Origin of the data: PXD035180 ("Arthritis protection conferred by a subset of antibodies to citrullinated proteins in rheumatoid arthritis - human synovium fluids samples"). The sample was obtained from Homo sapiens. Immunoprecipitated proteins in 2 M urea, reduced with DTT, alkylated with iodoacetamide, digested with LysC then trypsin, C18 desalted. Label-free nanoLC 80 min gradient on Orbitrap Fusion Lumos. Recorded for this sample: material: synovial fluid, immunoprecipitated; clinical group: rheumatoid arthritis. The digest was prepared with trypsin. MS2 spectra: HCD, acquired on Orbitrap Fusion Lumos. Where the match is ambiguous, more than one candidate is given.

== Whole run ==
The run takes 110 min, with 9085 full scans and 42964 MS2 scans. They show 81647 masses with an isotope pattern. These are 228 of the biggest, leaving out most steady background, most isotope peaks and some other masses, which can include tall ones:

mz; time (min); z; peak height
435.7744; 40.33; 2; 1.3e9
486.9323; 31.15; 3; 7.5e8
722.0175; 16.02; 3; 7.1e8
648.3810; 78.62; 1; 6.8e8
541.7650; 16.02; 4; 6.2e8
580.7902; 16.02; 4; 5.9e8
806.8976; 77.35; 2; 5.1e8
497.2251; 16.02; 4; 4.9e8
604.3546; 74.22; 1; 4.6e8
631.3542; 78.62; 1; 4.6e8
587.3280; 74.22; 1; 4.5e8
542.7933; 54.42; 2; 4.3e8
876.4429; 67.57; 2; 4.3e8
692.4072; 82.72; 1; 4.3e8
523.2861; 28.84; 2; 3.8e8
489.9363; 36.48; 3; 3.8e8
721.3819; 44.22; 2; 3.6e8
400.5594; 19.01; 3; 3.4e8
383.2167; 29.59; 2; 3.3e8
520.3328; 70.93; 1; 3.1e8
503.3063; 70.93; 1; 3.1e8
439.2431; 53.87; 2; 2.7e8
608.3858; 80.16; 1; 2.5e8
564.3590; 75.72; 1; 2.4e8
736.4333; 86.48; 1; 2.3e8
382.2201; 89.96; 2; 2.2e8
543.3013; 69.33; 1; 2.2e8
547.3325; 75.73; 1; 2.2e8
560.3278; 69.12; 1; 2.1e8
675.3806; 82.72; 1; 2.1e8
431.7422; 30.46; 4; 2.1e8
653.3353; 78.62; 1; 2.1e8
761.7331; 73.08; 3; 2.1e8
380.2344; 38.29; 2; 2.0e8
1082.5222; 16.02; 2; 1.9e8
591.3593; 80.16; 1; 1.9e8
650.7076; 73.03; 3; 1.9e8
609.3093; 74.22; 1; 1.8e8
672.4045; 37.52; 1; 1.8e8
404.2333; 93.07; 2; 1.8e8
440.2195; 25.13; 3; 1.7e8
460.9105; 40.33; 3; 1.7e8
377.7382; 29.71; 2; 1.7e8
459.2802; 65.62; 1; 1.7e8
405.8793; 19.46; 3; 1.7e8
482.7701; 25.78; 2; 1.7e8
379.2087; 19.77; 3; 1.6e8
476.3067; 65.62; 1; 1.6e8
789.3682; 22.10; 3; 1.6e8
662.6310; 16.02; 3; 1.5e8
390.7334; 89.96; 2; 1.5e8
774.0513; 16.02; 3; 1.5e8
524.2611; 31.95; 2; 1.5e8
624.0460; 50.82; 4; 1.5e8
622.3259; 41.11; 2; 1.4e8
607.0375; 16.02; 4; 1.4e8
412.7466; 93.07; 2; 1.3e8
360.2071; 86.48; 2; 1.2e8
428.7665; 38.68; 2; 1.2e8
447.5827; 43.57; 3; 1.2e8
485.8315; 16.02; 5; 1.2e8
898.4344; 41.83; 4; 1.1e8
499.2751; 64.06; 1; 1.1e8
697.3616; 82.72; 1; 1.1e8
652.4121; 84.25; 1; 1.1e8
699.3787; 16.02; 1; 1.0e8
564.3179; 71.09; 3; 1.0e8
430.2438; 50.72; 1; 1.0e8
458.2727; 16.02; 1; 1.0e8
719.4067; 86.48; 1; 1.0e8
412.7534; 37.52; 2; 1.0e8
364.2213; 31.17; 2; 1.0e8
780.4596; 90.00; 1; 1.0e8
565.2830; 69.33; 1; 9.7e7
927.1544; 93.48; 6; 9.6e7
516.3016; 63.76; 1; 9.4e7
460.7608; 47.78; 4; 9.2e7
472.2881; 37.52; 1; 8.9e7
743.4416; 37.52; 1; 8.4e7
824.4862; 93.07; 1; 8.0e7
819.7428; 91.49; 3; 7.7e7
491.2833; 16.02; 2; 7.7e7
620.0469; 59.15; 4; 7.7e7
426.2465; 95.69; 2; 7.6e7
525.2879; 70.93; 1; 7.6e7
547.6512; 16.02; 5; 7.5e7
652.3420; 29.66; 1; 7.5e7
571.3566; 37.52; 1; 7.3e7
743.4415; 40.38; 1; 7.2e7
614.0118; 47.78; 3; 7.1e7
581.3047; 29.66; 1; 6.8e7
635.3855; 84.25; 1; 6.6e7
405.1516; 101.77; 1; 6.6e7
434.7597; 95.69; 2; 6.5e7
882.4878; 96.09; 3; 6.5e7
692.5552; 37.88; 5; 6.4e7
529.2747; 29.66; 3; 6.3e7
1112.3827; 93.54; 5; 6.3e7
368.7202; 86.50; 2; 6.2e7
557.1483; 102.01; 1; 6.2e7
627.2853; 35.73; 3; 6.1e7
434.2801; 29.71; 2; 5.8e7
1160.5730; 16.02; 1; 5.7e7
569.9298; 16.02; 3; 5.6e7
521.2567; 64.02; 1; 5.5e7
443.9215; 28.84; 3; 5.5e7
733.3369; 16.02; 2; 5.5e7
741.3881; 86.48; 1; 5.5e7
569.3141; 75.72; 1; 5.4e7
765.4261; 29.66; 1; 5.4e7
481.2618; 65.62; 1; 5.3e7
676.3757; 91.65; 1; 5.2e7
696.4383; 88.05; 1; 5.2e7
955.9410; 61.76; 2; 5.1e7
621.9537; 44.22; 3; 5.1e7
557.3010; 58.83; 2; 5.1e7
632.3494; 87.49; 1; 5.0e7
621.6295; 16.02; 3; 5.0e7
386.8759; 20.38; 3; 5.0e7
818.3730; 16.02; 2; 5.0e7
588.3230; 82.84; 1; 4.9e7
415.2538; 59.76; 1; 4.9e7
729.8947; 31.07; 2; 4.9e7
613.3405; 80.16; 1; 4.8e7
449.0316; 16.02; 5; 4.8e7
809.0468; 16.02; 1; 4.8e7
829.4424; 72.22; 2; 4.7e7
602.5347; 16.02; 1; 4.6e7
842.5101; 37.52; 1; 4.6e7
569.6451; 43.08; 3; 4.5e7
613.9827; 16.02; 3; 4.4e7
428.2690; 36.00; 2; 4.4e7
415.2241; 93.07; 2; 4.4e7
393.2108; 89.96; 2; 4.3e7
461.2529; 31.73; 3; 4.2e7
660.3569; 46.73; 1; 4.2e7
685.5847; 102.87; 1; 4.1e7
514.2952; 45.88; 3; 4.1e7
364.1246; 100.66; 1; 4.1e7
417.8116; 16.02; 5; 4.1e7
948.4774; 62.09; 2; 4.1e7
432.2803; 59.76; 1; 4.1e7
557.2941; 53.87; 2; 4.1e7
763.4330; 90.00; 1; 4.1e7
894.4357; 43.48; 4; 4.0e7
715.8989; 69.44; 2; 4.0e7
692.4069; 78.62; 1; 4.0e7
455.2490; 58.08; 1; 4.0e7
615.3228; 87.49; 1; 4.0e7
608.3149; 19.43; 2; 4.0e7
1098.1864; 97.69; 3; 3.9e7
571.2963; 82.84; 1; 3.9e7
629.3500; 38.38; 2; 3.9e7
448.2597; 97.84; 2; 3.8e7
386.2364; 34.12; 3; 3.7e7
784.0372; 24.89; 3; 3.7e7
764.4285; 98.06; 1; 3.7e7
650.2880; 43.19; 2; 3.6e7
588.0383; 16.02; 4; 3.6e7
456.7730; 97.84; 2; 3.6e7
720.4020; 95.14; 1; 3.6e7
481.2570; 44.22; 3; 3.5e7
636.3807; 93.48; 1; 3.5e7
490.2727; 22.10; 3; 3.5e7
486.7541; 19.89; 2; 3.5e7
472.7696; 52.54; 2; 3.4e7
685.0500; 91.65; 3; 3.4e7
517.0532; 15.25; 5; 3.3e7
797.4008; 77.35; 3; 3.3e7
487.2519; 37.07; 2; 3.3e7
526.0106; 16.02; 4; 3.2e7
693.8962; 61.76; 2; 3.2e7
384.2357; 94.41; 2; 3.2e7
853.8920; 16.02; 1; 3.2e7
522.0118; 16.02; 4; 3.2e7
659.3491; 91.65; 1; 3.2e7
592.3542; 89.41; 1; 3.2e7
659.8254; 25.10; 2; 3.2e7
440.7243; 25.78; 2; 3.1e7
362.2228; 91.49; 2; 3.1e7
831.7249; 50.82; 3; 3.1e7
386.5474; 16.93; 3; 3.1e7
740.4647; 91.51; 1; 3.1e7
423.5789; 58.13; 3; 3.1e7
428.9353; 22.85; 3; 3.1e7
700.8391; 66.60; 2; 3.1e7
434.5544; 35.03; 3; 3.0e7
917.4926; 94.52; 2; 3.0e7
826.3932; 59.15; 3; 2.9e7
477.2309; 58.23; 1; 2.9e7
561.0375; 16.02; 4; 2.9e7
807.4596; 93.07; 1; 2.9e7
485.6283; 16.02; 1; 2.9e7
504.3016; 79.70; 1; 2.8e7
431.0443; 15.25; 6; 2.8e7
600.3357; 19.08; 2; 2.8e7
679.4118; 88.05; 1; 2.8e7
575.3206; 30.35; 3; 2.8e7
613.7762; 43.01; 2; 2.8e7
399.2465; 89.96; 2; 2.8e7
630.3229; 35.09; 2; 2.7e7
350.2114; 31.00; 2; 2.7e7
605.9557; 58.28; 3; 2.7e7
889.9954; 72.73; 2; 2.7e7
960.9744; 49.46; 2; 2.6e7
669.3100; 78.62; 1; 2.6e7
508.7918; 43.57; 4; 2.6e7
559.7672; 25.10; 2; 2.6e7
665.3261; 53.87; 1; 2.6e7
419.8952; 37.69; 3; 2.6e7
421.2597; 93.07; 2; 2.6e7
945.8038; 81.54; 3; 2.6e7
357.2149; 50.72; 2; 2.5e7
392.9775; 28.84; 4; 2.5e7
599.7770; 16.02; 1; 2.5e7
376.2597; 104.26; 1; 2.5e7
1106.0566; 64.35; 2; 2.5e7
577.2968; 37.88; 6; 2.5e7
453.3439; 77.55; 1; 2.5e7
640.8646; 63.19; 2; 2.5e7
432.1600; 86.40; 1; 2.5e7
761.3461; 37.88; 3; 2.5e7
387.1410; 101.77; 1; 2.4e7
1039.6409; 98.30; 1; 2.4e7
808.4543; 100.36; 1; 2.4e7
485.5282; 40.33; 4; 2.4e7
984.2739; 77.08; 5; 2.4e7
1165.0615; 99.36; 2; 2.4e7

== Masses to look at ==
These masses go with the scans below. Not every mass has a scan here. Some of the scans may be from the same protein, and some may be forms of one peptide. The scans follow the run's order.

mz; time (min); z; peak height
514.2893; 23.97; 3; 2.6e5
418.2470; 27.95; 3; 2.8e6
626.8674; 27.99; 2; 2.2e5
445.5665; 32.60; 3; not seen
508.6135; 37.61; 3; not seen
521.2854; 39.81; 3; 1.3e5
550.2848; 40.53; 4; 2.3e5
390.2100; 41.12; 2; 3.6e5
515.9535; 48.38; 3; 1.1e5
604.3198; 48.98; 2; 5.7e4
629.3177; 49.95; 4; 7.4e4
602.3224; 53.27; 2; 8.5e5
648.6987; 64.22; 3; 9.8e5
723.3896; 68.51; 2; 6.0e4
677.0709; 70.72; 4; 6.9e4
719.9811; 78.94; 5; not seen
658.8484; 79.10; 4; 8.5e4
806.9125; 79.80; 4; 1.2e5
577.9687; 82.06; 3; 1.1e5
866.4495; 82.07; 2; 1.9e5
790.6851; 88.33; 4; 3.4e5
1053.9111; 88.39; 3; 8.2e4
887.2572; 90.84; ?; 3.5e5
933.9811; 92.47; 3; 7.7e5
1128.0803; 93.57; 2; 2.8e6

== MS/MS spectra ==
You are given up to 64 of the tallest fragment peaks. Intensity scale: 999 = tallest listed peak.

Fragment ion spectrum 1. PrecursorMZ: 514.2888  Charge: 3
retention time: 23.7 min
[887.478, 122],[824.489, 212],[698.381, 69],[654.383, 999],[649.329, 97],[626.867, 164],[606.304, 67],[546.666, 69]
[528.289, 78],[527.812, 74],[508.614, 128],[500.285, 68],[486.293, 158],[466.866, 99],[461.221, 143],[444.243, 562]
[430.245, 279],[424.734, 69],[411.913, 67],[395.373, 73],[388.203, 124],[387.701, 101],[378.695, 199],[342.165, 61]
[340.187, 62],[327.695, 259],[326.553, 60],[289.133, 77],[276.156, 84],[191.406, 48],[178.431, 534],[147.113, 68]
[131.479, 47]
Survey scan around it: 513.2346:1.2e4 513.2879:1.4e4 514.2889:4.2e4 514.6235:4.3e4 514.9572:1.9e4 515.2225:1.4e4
Labelled peaks:
147.11 → y1 +K
276.16 → y2 +E
486.29 → y4 +PI
654.38 → y6 +PA
327.70 → y6++
824.49 → y8 +GL
626.87 → y12++
289.13 → b2 +C[Carbamidomethyl]K
388.20 → b3 +V
387.70 → b7++
887.48 → b8 +L
444.24 → b8++
528.29 → b10++ +PA
378.70 → b7-H2O++
508.61 → precursor-NH3+++
340.19 → int. PIE
Candidate sequences: {"C[Carbamidomethyl]KVSNKGLPAPIEK": "near certain, 99%"}
Source protein: Immunoglobulin heavy constant gamma 2 (IGHG2, P01859)

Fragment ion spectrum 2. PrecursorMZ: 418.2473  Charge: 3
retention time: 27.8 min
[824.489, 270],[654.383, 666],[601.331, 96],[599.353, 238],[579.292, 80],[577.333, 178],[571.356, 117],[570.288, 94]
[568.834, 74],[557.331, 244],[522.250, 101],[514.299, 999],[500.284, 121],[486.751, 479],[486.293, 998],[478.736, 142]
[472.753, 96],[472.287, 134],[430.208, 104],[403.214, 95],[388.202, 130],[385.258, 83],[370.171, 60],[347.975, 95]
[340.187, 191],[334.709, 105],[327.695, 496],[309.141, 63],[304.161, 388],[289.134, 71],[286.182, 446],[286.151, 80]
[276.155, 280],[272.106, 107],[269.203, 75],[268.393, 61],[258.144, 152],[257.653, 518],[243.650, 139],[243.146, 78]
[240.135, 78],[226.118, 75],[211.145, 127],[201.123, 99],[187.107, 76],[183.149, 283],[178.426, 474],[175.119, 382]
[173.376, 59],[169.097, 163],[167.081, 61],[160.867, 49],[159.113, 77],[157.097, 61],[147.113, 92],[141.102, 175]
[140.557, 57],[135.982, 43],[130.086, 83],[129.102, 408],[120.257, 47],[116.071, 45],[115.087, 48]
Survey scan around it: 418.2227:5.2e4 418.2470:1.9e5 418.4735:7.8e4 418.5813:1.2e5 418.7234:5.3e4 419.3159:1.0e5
Against scan 1, this peptide measures about 288.12 Da lighter. Recurring here: that scan's y1, y2, y4, y6, y6++ and y8. Shifted by that mass: scan 1's b8 to 599.35 (b6 here).
Labelled peaks:
147.11 → y1 +K
276.16 → y2 +E
486.29 → y4 +PI
243.65 → y4++
557.33 → y5 +A
654.38 → y6 +P
327.70 → y6++
824.49 → y8 +GL
577.33 → y11++ +SNK
187.11 → b2 +VS
599.35 → b6
129.10 → y1-H2O
130.09 → y1-NH3
258.14 → y2-H2O
169.10 → b2-H2O
159.11 → a2
571.36 → a6
340.19 → int. PIE
Candidate sequences: {"VSNKGLPAPIEK": "near certain, 99%"}
Source protein: Immunoglobulin heavy constant gamma 2 (IGHG2, P01859)

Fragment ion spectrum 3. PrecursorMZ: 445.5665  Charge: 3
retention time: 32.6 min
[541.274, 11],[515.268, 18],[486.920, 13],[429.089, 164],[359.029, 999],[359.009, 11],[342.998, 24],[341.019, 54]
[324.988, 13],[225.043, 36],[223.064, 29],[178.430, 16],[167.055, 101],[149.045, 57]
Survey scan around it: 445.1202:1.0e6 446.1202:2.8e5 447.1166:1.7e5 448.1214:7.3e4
Labelled peaks: -
Candidate sequences: {"NANFKFTDHLK": "toss-up, 60%"}
Source protein: Haptoglobin (HP, P00738), if the peptide is right

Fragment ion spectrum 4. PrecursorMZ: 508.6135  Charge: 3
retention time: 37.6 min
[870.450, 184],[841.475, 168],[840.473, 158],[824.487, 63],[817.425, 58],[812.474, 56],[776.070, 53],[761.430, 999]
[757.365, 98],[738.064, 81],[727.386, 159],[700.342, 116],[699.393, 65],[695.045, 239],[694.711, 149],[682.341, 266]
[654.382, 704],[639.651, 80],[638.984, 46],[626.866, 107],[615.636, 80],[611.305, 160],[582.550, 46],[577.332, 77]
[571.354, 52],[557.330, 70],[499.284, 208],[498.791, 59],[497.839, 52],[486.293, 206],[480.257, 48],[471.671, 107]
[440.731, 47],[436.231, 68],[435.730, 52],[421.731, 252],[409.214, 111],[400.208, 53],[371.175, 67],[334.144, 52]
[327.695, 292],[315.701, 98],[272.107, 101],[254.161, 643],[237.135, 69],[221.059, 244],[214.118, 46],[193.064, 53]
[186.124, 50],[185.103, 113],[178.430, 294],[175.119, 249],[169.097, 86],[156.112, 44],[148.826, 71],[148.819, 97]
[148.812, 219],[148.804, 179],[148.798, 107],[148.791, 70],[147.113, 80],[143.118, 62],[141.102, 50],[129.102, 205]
Relative to scan 1, this peptide measures about 17.03 Da lighter. The peaks in common include scan 1's y1, y4, y6, y6++, y8 and y12++. Moved by the same mass, divided by the ion's charge: that scan's b2 to 272.11, b3 to 371.18, b8 to 870.45, b8++ to 435.73.
Labelled peaks:
147.11 → y1 +K
486.29 → y4 +PIE
557.33 → y5 +A
654.38 → y6 +P
327.70 → y6++
824.49 → y8 +GL
577.33 → y11++ +SNK
626.87 → y12++ +V
272.11 → b2 +C[Pyro-carbamidomethyl]K
371.18 → b3 +V
700.34 → b6 +SNK
757.37 → b7 +G
870.45 → b8 +L
435.73 → b8++
129.10 → y1-H2O
682.34 → b6-H2O
Candidate sequences: {"C[Pyro-carbamidomethyl]KVSNKGLPAPIEK": "likely, 75%"}
Source protein: Immunoglobulin heavy constant gamma 2 (IGHG2, P01859), if the peptide is right

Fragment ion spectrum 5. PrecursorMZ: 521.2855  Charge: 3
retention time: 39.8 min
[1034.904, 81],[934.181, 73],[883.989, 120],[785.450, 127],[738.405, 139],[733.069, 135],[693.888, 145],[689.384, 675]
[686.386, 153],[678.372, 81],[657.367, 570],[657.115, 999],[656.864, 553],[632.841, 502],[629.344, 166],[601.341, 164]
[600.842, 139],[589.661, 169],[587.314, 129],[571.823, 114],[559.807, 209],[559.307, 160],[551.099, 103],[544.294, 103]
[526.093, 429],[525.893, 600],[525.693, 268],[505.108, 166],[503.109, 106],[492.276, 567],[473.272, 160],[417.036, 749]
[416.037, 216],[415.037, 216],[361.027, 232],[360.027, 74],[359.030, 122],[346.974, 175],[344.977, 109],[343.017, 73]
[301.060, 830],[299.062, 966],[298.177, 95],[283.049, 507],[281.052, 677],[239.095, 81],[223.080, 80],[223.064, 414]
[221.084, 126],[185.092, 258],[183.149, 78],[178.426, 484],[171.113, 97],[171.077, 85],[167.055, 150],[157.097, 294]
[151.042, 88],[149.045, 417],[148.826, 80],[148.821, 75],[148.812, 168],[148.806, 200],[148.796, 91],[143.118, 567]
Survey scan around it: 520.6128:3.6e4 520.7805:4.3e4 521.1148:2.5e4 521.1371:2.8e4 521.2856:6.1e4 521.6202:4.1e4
Labelled peaks:
473.27 → y4
587.31 → y5 +N
686.39 → y6 +V
785.45 → y7 +V
559.31 → y10++ +M[Oxidation]GK
632.84 → y11++ +F
689.38 → y12++ +L
492.28 → y13+++ +P
185.09 → b2 +SP
298.18 → b3 +L
600.84 → y11-CH4SO++
157.10 → a2
559.81 → y10++ 13C
601.34 → y11-CH4SO++ 13C
Candidate sequences: {"SPLFM[Oxidation]GKVVNPTQK": "near certain, 99%"}
Source protein: Alpha-1-antitrypsin (SERPINA1, P01009)

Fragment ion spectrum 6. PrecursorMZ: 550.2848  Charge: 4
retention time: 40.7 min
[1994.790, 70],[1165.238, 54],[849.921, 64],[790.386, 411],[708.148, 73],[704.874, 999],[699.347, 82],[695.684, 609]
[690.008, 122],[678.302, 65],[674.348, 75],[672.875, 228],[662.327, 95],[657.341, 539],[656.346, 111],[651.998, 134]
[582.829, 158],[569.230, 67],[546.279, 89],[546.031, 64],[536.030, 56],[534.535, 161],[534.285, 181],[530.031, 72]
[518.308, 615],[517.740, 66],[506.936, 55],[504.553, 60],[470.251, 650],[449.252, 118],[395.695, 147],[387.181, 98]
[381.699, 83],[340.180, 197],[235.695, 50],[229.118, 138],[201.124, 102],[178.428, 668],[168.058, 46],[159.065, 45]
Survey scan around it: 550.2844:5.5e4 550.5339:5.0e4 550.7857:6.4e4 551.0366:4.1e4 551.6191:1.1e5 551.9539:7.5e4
Labelled peaks:
518.31 → y9++
582.83 → y10++ +E
656.35 → y11++ +M[Oxidation]
704.87 → y12++ +P
470.25 → y12+++
657.34 → y16+++
695.68 → y17+++ +D
229.12 → b2 +LD
662.33 → b5 +NRY
790.39 → b6 +Q
395.70 → b6++
517.74 → b8++ +PM[Oxidation]
672.88 → y12-CH4SO++
387.18 → b6-NH3++
201.12 → a2
534.29 → precursor-CH4SO++++
546.03 → precursor-NH3++++
534.54 → precursor-CH4SO++++ 13C
546.28 → precursor-NH3++++ 13C
Candidate sequences: {"LDNRYQPM[Oxidation]EPNPRVPLSR": "very likely, 90%"}
Source protein: Myeloperoxidase (MPO, P05164)

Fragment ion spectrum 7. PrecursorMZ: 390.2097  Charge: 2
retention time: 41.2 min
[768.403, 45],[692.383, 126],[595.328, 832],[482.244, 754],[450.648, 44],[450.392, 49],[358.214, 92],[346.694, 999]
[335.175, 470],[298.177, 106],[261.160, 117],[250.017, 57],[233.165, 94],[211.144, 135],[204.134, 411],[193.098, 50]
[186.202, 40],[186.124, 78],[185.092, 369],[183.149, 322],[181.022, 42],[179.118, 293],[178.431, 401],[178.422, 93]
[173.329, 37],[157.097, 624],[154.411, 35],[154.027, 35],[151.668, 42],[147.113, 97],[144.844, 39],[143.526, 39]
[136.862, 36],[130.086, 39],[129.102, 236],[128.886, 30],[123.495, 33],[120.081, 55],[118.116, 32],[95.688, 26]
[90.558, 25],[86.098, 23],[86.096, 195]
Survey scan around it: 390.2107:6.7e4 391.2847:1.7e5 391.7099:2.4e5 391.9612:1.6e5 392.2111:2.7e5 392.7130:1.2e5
Labelled peaks:
147.11 → y1 +K
204.13 → y2 +G
335.18 → y3 +M
482.24 → y4 +F
595.33 → y5 +L
692.38 → y6 +P
346.69 → y6++
185.09 → b2 +SP
298.18 → b3 +L
129.10 → y1-H2O
130.09 → y1-NH3
186.12 → y2-H2O
157.10 → a2
183.15 → int. PL-CO
211.14 → int. PL
233.17 → int. LF-CO
261.16 → int. LF
358.21 → int. PLF
86.10 → immonium L/I
120.08 → immonium F
Candidate sequences: {"SPLFMGK": "near certain, 99%"}
Source protein: Alpha-1-antitrypsin (SERPINA1, P01009)

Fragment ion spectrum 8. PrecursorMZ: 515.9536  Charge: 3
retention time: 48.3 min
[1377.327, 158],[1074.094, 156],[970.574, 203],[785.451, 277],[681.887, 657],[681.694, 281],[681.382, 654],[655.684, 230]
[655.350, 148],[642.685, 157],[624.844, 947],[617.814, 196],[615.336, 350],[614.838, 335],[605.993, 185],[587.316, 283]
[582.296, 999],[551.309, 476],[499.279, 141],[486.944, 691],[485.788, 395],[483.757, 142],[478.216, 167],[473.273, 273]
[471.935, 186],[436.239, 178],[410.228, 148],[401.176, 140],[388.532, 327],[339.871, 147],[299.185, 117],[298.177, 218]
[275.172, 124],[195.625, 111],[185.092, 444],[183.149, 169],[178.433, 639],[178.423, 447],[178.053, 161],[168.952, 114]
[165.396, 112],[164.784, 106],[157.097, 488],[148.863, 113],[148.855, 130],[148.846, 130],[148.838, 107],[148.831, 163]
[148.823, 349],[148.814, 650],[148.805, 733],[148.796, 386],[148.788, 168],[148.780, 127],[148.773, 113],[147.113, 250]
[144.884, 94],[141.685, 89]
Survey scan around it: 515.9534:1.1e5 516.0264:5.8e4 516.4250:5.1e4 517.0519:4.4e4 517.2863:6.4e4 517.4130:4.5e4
Compared with scan 5, this peptide measures about 16.00 Da lighter. Recurring here: that scan's b2, b3, y4, y5 and y7. Shifted by that mass, divided by the ion's charge: scan 5's y10++ to 551.31, y11++ to 624.84, y12++ to 681.38, y13+++ to 486.94.
Labelled peaks:
147.11 → y1 +K
275.17 → y2 +Q
473.27 → y4 +PT
587.32 → y5 +N
785.45 → y7 +VV
970.57 → y9 +GK
485.79 → y9++
551.31 → y10++ +M
624.84 → y11++ +F
681.38 → y12++ +L
486.94 → y13+++ +P
185.09 → b2 +SP
298.18 → b3 +L
157.10 → a2
681.89 → y12++ 13C
Candidate sequences: {"SPLFMGKVVNPTQK": "near certain, 99%"}
Source protein: Alpha-1-antitrypsin (SERPINA1, P01009)

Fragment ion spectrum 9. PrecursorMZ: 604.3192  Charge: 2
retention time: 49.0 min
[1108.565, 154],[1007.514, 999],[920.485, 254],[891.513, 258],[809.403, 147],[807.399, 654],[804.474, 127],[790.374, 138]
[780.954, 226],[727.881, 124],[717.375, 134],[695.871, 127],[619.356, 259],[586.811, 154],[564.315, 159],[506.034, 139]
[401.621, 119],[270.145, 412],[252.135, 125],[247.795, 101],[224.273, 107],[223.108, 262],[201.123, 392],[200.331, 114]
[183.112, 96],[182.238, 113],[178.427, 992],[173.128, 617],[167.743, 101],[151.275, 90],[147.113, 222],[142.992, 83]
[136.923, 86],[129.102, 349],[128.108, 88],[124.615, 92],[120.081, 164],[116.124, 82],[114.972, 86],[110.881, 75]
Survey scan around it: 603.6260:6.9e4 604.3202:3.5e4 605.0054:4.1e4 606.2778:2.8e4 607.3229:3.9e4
Labelled peaks:
147.11 → y1 +K
564.32 → y4 +W[Trp->Kynurenin]VQ
807.40 → y6 +QD
920.49 → y7 +I
1007.51 → y8 +S
1108.57 → y9 +T
201.12 → b2 +VT
129.10 → y1-H2O
790.37 → y6-NH3
183.11 → b2-H2O
270.15 → b3-H2O
173.13 → a2
Candidate sequences: {"VTSIQDW[Trp->Kynurenin]VQK": "very likely, 85%"}
Source protein: Haptoglobin (HP, P00738)

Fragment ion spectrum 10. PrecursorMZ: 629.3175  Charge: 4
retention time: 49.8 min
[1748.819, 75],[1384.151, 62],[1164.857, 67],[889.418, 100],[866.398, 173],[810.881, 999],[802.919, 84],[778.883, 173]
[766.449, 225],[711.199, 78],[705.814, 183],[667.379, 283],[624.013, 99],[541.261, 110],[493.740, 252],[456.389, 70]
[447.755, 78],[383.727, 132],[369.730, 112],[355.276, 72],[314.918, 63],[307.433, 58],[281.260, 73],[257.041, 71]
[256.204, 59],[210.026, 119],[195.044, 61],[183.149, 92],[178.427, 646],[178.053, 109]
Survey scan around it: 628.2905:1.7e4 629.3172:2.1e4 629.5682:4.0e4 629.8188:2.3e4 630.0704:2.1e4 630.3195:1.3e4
Labelled peaks:
705.81 → y12++
810.88 → y14++ +PI
1748.82 → y15 +Q
667.38 → b7
766.45 → b8 +V
383.73 → b8++
447.76 → b9++ +Q
778.88 → y14-CH4SO++
866.40 → y15-NH3++
Candidate sequences: {"TPKSPVGVQPILNEHTFC[Carbamidomethyl]AGM[Oxidation]SK": "toss-up, 60%"}
Source protein: Haptoglobin (HP, P00738), if the peptide is right

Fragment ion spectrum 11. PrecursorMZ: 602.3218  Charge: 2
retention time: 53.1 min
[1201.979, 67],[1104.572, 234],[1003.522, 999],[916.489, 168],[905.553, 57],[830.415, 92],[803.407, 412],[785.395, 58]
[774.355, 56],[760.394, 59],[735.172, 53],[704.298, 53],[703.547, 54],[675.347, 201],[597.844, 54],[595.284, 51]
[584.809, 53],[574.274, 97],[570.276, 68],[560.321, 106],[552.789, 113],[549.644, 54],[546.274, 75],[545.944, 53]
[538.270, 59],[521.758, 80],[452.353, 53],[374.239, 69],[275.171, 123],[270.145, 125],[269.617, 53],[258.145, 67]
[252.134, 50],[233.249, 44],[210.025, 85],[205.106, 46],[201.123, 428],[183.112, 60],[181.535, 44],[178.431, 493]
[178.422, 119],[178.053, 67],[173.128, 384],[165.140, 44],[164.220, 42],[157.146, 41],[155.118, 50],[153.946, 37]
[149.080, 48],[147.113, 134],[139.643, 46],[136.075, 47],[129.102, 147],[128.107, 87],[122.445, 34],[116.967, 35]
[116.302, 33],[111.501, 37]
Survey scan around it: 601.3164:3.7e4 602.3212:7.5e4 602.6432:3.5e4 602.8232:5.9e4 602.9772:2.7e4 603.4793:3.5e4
Compared with scan 9, this peptide measures about 3.99 Da lighter. Shared peaks include that scan's b2 and y1. Shifted by that mass: that scan's y4 to 560.32, y6 to 803.41, y7 to 916.49, y8 to 1003.52, y9 to 1104.57.
Labelled peaks:
147.11 → y1 +K
275.17 → y2 +Q
374.24 → y3 +V
560.32 → y4 +W
675.35 → y5 +D
803.41 → y6 +Q
916.49 → y7 +I
1003.52 → y8 +S
1104.57 → y9 +T
552.79 → y9++
201.12 → b2 +VT
129.10 → y1-H2O
258.15 → y2-NH3
785.40 → y6-H2O
183.11 → b2-H2O
270.15 → b3-H2O
173.13 → a2
Candidate sequences: {"VTSIQDWVQK": "near certain, 99%"}
Source protein: Haptoglobin (HP, P00738)

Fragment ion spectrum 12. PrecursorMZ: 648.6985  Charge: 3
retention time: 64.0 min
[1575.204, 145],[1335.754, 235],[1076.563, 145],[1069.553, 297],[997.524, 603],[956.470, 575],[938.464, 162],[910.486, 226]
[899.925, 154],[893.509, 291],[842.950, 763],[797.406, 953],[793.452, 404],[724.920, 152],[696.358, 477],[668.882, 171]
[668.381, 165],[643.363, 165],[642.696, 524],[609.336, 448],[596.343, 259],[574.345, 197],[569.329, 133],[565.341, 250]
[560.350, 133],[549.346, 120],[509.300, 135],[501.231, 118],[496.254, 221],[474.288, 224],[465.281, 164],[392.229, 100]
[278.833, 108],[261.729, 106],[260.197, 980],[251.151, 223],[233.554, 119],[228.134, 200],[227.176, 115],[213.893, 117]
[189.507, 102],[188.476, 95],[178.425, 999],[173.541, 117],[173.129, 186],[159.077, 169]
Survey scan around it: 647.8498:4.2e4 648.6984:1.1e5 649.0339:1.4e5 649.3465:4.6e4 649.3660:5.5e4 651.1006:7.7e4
Labelled peaks:
260.20 → y2 +LK
696.36 → y6
797.41 → y7 +T
910.49 → y8 +I
997.52 → y9 +S
1335.75 → y12 +PKL
668.38 → y12++
724.92 → y13++ +L
793.45 → y14++ +H
893.51 → y16++ +SL
159.08 → b2 +SA
496.25 → b5 +SLH
609.34 → b6 +L
474.29 → b9++ +PKL
574.35 → b11++ +SI
842.95 → b16++
465.28 → b9-H2O++
565.34 → b11-H2O++
642.70 → precursor-H2O+++
251.15 → int. LH
668.88 → y12++ 13C
Candidate sequences: {"SASLHLPKLSITGTYDLK": "near certain, 99%"}
Source protein: Alpha-1-antitrypsin (SERPINA1, P01009)

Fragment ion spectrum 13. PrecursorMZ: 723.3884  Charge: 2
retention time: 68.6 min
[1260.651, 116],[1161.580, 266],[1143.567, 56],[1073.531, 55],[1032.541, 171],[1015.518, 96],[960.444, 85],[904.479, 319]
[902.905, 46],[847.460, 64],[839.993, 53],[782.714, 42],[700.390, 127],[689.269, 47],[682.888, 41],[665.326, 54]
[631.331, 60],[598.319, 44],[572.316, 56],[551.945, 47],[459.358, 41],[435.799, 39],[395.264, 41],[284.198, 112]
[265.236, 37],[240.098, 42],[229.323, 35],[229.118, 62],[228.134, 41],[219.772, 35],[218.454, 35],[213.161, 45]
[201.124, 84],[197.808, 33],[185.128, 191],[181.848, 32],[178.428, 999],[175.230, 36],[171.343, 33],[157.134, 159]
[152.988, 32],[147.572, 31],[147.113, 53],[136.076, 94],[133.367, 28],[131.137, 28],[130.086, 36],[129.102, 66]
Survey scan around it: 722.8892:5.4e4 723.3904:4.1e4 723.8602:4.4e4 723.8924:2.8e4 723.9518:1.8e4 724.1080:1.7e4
Labelled peaks:
147.11 → y1 +K
847.46 → y7
700.39 → b6
1015.52 → b9 +PM[Oxidation]A
1143.57 → b10 +Q
129.10 → y1-H2O
130.09 → y1-NH3
136.08 → immonium Y
Candidate sequences: {"KYGHITPM[Oxidation]AQRK": "toss-up, 60%"}
Source protein: Protein PERCC1 (PERCC1, A0A1W2PR82), if the peptide is right

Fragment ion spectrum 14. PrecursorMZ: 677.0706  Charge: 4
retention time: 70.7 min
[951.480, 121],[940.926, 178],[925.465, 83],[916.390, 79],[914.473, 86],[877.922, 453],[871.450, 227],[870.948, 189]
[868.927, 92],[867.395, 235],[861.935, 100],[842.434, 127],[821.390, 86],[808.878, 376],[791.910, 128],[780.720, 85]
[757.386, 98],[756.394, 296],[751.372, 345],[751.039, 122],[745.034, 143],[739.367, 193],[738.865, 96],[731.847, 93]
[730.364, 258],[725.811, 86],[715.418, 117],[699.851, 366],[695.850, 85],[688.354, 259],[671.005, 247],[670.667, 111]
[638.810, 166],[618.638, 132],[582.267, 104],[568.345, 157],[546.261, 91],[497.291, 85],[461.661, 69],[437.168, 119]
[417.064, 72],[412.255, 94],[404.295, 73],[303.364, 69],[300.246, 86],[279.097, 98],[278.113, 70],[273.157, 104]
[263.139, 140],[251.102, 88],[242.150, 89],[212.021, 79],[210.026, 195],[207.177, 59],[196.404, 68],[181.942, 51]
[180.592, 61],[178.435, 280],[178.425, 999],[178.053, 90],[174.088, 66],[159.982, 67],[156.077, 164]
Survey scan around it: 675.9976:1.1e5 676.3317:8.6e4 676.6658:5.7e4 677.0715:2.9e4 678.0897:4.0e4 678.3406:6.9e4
Labelled peaks:
951.48 → y7
699.85 → y11++
756.39 → y12++ +L
791.91 → y13++ +A
842.43 → y14++ +T
870.95 → y15++ +G
914.47 → y16++ +S
780.72 → y22+++
279.10 → b2 +YD
437.17 → b4 +SA
861.94 → y15-H2O++
251.10 → a2
871.45 → y15++ 13C
Candidate sequences: {"YDSAPATDGSGTALGW[Trp->Kynurenin]TVAWKNNYR": "long shot, 35%"}
Source protein: Streptavidin (P22629, Streptomyces avidinii), a common contaminant, if the peptide is right

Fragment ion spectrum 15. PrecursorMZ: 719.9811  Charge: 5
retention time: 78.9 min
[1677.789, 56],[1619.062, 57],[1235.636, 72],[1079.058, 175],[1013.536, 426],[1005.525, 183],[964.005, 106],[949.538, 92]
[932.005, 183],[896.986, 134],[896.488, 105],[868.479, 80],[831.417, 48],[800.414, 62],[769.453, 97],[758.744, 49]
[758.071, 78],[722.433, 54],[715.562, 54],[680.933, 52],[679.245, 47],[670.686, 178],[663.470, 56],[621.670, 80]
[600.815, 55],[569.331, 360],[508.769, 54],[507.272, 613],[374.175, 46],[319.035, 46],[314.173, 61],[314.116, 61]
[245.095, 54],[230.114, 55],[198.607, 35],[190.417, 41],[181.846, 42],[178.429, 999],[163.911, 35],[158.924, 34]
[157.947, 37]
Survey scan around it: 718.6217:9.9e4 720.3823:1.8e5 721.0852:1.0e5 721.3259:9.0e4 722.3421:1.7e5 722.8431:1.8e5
Labelled peaks:
569.33 → y5
769.45 → y7 +SI
1013.54 → y9 +PM[Oxidation]
507.27 → y9++
896.49 → b18++
932.01 → b19++ +A
621.67 → b19+++
1005.53 → b20++ +M[Oxidation]
670.69 → b20+++
1079.06 → b21++ +F
800.41 → b23+++ +LE
1235.64 → b24++ +A
949.54 → y9-CH4SO
245.10 → int. PM[Oxidation]
314.17 → int. LEA
896.99 → b18++ 13C
Candidate sequences: {"AVHKAVLTIDEKGTEAAGAM[Oxidation]FLEAIPM[Oxidation]SIPPEVK": "very likely, 90%"}
Source protein: Alpha-1-antitrypsin (SERPINA1, P01009)

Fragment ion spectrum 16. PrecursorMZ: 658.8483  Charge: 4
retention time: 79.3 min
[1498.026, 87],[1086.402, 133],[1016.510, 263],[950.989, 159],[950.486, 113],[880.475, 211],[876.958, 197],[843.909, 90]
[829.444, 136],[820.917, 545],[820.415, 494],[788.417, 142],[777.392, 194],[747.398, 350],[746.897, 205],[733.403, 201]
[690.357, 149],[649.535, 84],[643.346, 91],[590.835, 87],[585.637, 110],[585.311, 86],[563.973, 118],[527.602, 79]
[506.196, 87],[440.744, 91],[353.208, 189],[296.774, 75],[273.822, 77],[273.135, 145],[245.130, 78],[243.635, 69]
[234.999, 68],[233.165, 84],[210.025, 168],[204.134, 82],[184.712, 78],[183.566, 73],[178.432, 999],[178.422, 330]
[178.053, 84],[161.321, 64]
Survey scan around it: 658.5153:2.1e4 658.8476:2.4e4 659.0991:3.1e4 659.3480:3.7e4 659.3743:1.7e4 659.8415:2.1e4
Labelled peaks:
204.13 → y2 +GK
690.36 → y12++
746.90 → y13++ +I
820.42 → y14++ +M[Oxidation]
876.96 → y15++ +L
950.49 → y16++ +F
733.40 → b6
880.48 → b7 +F
440.74 → b7++
788.42 → y14-CH4SO++
747.40 → y13++ 13C
820.92 → y14++ 13C
950.99 → y16++ 13C
Candidate sequences: {"FNKPFVFLM[Oxidation]IEQNTKSPLFMGK": "very likely, 85%"}
Source protein: Alpha-1-antitrypsin (SERPINA1, P01009)

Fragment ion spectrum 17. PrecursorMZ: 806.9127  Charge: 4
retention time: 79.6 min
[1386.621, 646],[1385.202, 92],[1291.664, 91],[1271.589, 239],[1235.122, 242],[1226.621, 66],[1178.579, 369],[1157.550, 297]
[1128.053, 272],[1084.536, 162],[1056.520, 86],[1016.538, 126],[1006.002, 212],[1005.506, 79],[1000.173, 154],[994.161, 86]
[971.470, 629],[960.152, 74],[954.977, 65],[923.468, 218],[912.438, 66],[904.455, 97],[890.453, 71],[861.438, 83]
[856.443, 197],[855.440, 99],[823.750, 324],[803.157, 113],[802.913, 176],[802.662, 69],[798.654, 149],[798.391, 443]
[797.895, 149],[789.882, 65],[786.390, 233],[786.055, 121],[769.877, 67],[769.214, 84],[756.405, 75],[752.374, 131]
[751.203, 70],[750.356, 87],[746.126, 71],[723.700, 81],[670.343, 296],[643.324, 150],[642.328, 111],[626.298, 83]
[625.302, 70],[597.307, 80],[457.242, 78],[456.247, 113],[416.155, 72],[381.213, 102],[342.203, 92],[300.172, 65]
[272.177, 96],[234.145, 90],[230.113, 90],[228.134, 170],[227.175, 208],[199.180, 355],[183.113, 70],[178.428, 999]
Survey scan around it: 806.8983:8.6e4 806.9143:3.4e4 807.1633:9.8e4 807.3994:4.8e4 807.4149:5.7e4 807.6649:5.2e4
Labelled peaks:
904.46 → y8
890.45 → y16++
954.98 → y17++ +E
1005.51 → y18++ +T
1084.54 → y20++ +GT
1128.05 → y21++ +S
752.37 → y21+++
1178.58 → y22++ +T
786.06 → y22+++
1235.12 → y23++ +L
823.75 → y23+++
1291.66 → y24++ +L
861.44 → y24+++
923.47 → y25+++ +W
228.13 → b2 +IN
457.24 → b4 +TQ
643.32 → b5 +W
756.41 → b6 +L
1226.62 → y23-NH3++
626.30 → b5-NH3
802.66 → precursor-NH3++++
786.39 → y22+++ 13C
802.91 → precursor-NH3++++ 13C
803.16 → precursor-NH3++++ 13C2
Candidate sequences: {"INTQWLLTSGTTEANAW[Trp->Kynurenin]KSTLVGHDTFTK": "long shot, 35%"}
Source protein: Streptavidin (P22629, Streptomyces avidinii), a common contaminant, if the peptide is right

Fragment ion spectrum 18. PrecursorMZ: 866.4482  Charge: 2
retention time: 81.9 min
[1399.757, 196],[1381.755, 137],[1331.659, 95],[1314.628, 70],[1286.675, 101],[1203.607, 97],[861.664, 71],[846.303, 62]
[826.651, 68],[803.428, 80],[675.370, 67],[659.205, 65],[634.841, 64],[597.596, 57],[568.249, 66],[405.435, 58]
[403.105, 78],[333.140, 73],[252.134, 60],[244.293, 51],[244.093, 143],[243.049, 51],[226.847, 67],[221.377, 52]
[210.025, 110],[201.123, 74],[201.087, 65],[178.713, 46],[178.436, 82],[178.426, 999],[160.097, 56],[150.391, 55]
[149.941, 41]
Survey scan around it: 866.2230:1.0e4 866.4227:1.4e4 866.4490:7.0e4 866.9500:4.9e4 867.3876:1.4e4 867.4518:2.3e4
Compared with scan 11, this peptide measures about 528.25 Da heavier. Recurring here: scan 11's b2. Shifted by that mass: scan 11's y1 to 675.37 (y6 here), y2 to 803.43 (y7 here), y5 to 1203.61 (y10 here), y6 to 1331.66 (y11 here).
Labelled peaks:
333.14 → y3 +AEN
675.37 → y6 +KTI
803.43 → y7 +Q
1203.61 → y10 +DWV
1331.66 → y11 +Q
201.12 → b2 +VT
1286.68 → b11
1399.76 → b12 +I
244.09 → y2-H2O
1314.63 → y11-NH3
634.84 → b11-H2O++
1381.76 → b12-H2O
Candidate sequences: {"VTSIQDWVQKTIAEN": "near certain, 99%"}
Source protein: Haptoglobin (HP, P00738)

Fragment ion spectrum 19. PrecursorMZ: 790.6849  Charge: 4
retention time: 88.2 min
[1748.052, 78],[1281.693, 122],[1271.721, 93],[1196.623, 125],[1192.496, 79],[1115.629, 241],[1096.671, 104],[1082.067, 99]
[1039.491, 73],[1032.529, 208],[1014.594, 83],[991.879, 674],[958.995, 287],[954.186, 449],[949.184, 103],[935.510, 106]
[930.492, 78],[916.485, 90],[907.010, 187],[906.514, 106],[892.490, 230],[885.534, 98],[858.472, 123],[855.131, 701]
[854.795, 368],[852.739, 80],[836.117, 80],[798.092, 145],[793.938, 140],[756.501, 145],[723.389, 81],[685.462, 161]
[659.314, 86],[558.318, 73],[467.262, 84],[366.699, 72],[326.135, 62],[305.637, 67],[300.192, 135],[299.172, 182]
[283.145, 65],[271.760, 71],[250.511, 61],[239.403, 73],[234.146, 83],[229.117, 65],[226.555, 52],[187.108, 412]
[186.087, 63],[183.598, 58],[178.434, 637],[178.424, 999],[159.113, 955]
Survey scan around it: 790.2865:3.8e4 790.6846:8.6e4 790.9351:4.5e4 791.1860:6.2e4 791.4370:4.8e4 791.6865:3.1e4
Labelled peaks:
234.15 → y2 +SK
159.11 → y4+++ +KL
685.46 → y6 +PL
756.50 → y7 +A
885.53 → y8 +E
1014.59 → y9 +E
1115.63 → y10 +T
558.32 → y10++
1271.72 → y12 +GV
793.94 → y15++ +DLS
959.00 → y19++
1032.53 → y20++ +F
1082.07 → y21++ +V
1196.62 → y23++ +TK
798.09 → y23+++
1281.69 → y25++ +GI
854.80 → y25+++
892.49 → y26+++ +L
954.19 → y28+++ +GQ
991.88 → y29+++ +L
187.11 → b2 +SV
300.19 → b3 +L
1096.67 → b11
467.26 → b5-H2O
186.09 → int. GQ
229.12 → int. DL
299.17 → int. LGQ
855.13 → y25+++ 13C
Candidate sequences: {"SVLGQLGITKVFSN[Deamidated]GADLSGVTEEAPLKLSK": "very likely, 85%"}
Source protein: Alpha-1-antitrypsin (SERPINA1, P01009)

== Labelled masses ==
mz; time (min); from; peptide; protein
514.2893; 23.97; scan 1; C[Carbamidomethyl]KVSNKGLPAPIEK; IGHG2
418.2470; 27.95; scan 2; VSNKGLPAPIEK; IGHG2
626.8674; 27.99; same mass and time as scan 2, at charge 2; VSNKGLPAPIEK; IGHG2
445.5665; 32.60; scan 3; NANFKFTDHLK (uncertain); HP, if the peptide is right
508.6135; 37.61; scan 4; C[Pyro-carbamidomethyl]KVSNKGLPAPIEK (uncertain); IGHG2, if the peptide is right
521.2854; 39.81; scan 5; SPLFM[Oxidation]GKVVNPTQK; SERPINA1
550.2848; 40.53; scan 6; LDNRYQPM[Oxidation]EPNPRVPLSR; MPO
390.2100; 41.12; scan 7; SPLFMGK; SERPINA1
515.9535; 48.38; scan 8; SPLFMGKVVNPTQK; SERPINA1
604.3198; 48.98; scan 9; VTSIQDW[Trp->Kynurenin]VQK; HP
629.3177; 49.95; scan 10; TPKSPVGVQPILNEHTFC[Carbamidomethyl]AGM[Oxidation]SK (uncertain); HP, if the peptide is right
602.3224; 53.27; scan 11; VTSIQDWVQK; HP
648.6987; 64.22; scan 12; SASLHLPKLSITGTYDLK; SERPINA1
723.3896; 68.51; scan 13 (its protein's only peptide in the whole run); KYGHITPM[Oxidation]AQRK (uncertain); PERCC1, if the peptide is right (rests on one peptide)
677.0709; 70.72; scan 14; YDSAPATDGSGTALGW[Trp->Kynurenin]TVAWKNNYR (only a guess); Streptavidin (P22629) of Streptomyces avidinii, a contaminant, if the peptide is right
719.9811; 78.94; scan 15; AVHKAVLTIDEKGTEAAGAM[Oxidation]FLEAIPM[Oxidation]SIPPEVK; SERPINA1
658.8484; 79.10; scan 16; FNKPFVFLM[Oxidation]IEQNTKSPLFMGK; SERPINA1
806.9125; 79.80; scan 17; INTQWLLTSGTTEANAW[Trp->Kynurenin]KSTLVGHDTFTK (only a guess); Streptavidin (P22629) of Streptomyces avidinii, a contaminant, if the peptide is right
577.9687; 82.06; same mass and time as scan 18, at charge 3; VTSIQDWVQKTIAEN; HP
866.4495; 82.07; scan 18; VTSIQDWVQKTIAEN; HP
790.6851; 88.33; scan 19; SVLGQLGITKVFSN[Deamidated]GADLSGVTEEAPLKLSK; SERPINA1
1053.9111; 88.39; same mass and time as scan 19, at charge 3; SVLGQLGITKVFSN[Deamidated]GADLSGVTEEAPLKLSK; SERPINA1
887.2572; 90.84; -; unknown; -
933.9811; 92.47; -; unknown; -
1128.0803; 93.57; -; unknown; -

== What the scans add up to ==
- Scans 1 and 2: 2 peptides of Immunoglobulin heavy constant gamma 2 (IGHG2, P01859). These scans cover residues 200-213 of its 395 residues. Scan 4 may belong here too.
- Scans 5, 7, 8, 12, 15, 16 and 19: 6 peptides of Alpha-1-antitrypsin (SERPINA1, P01009). These scans cover residues 307-418 of its 418 residues.
- Scans 9, 11 and 18: 2 peptides of Haptoglobin (HP, P00738). These scans cover residues 392-406 of its 406 residues. Scans 3 and 10 may belong here too.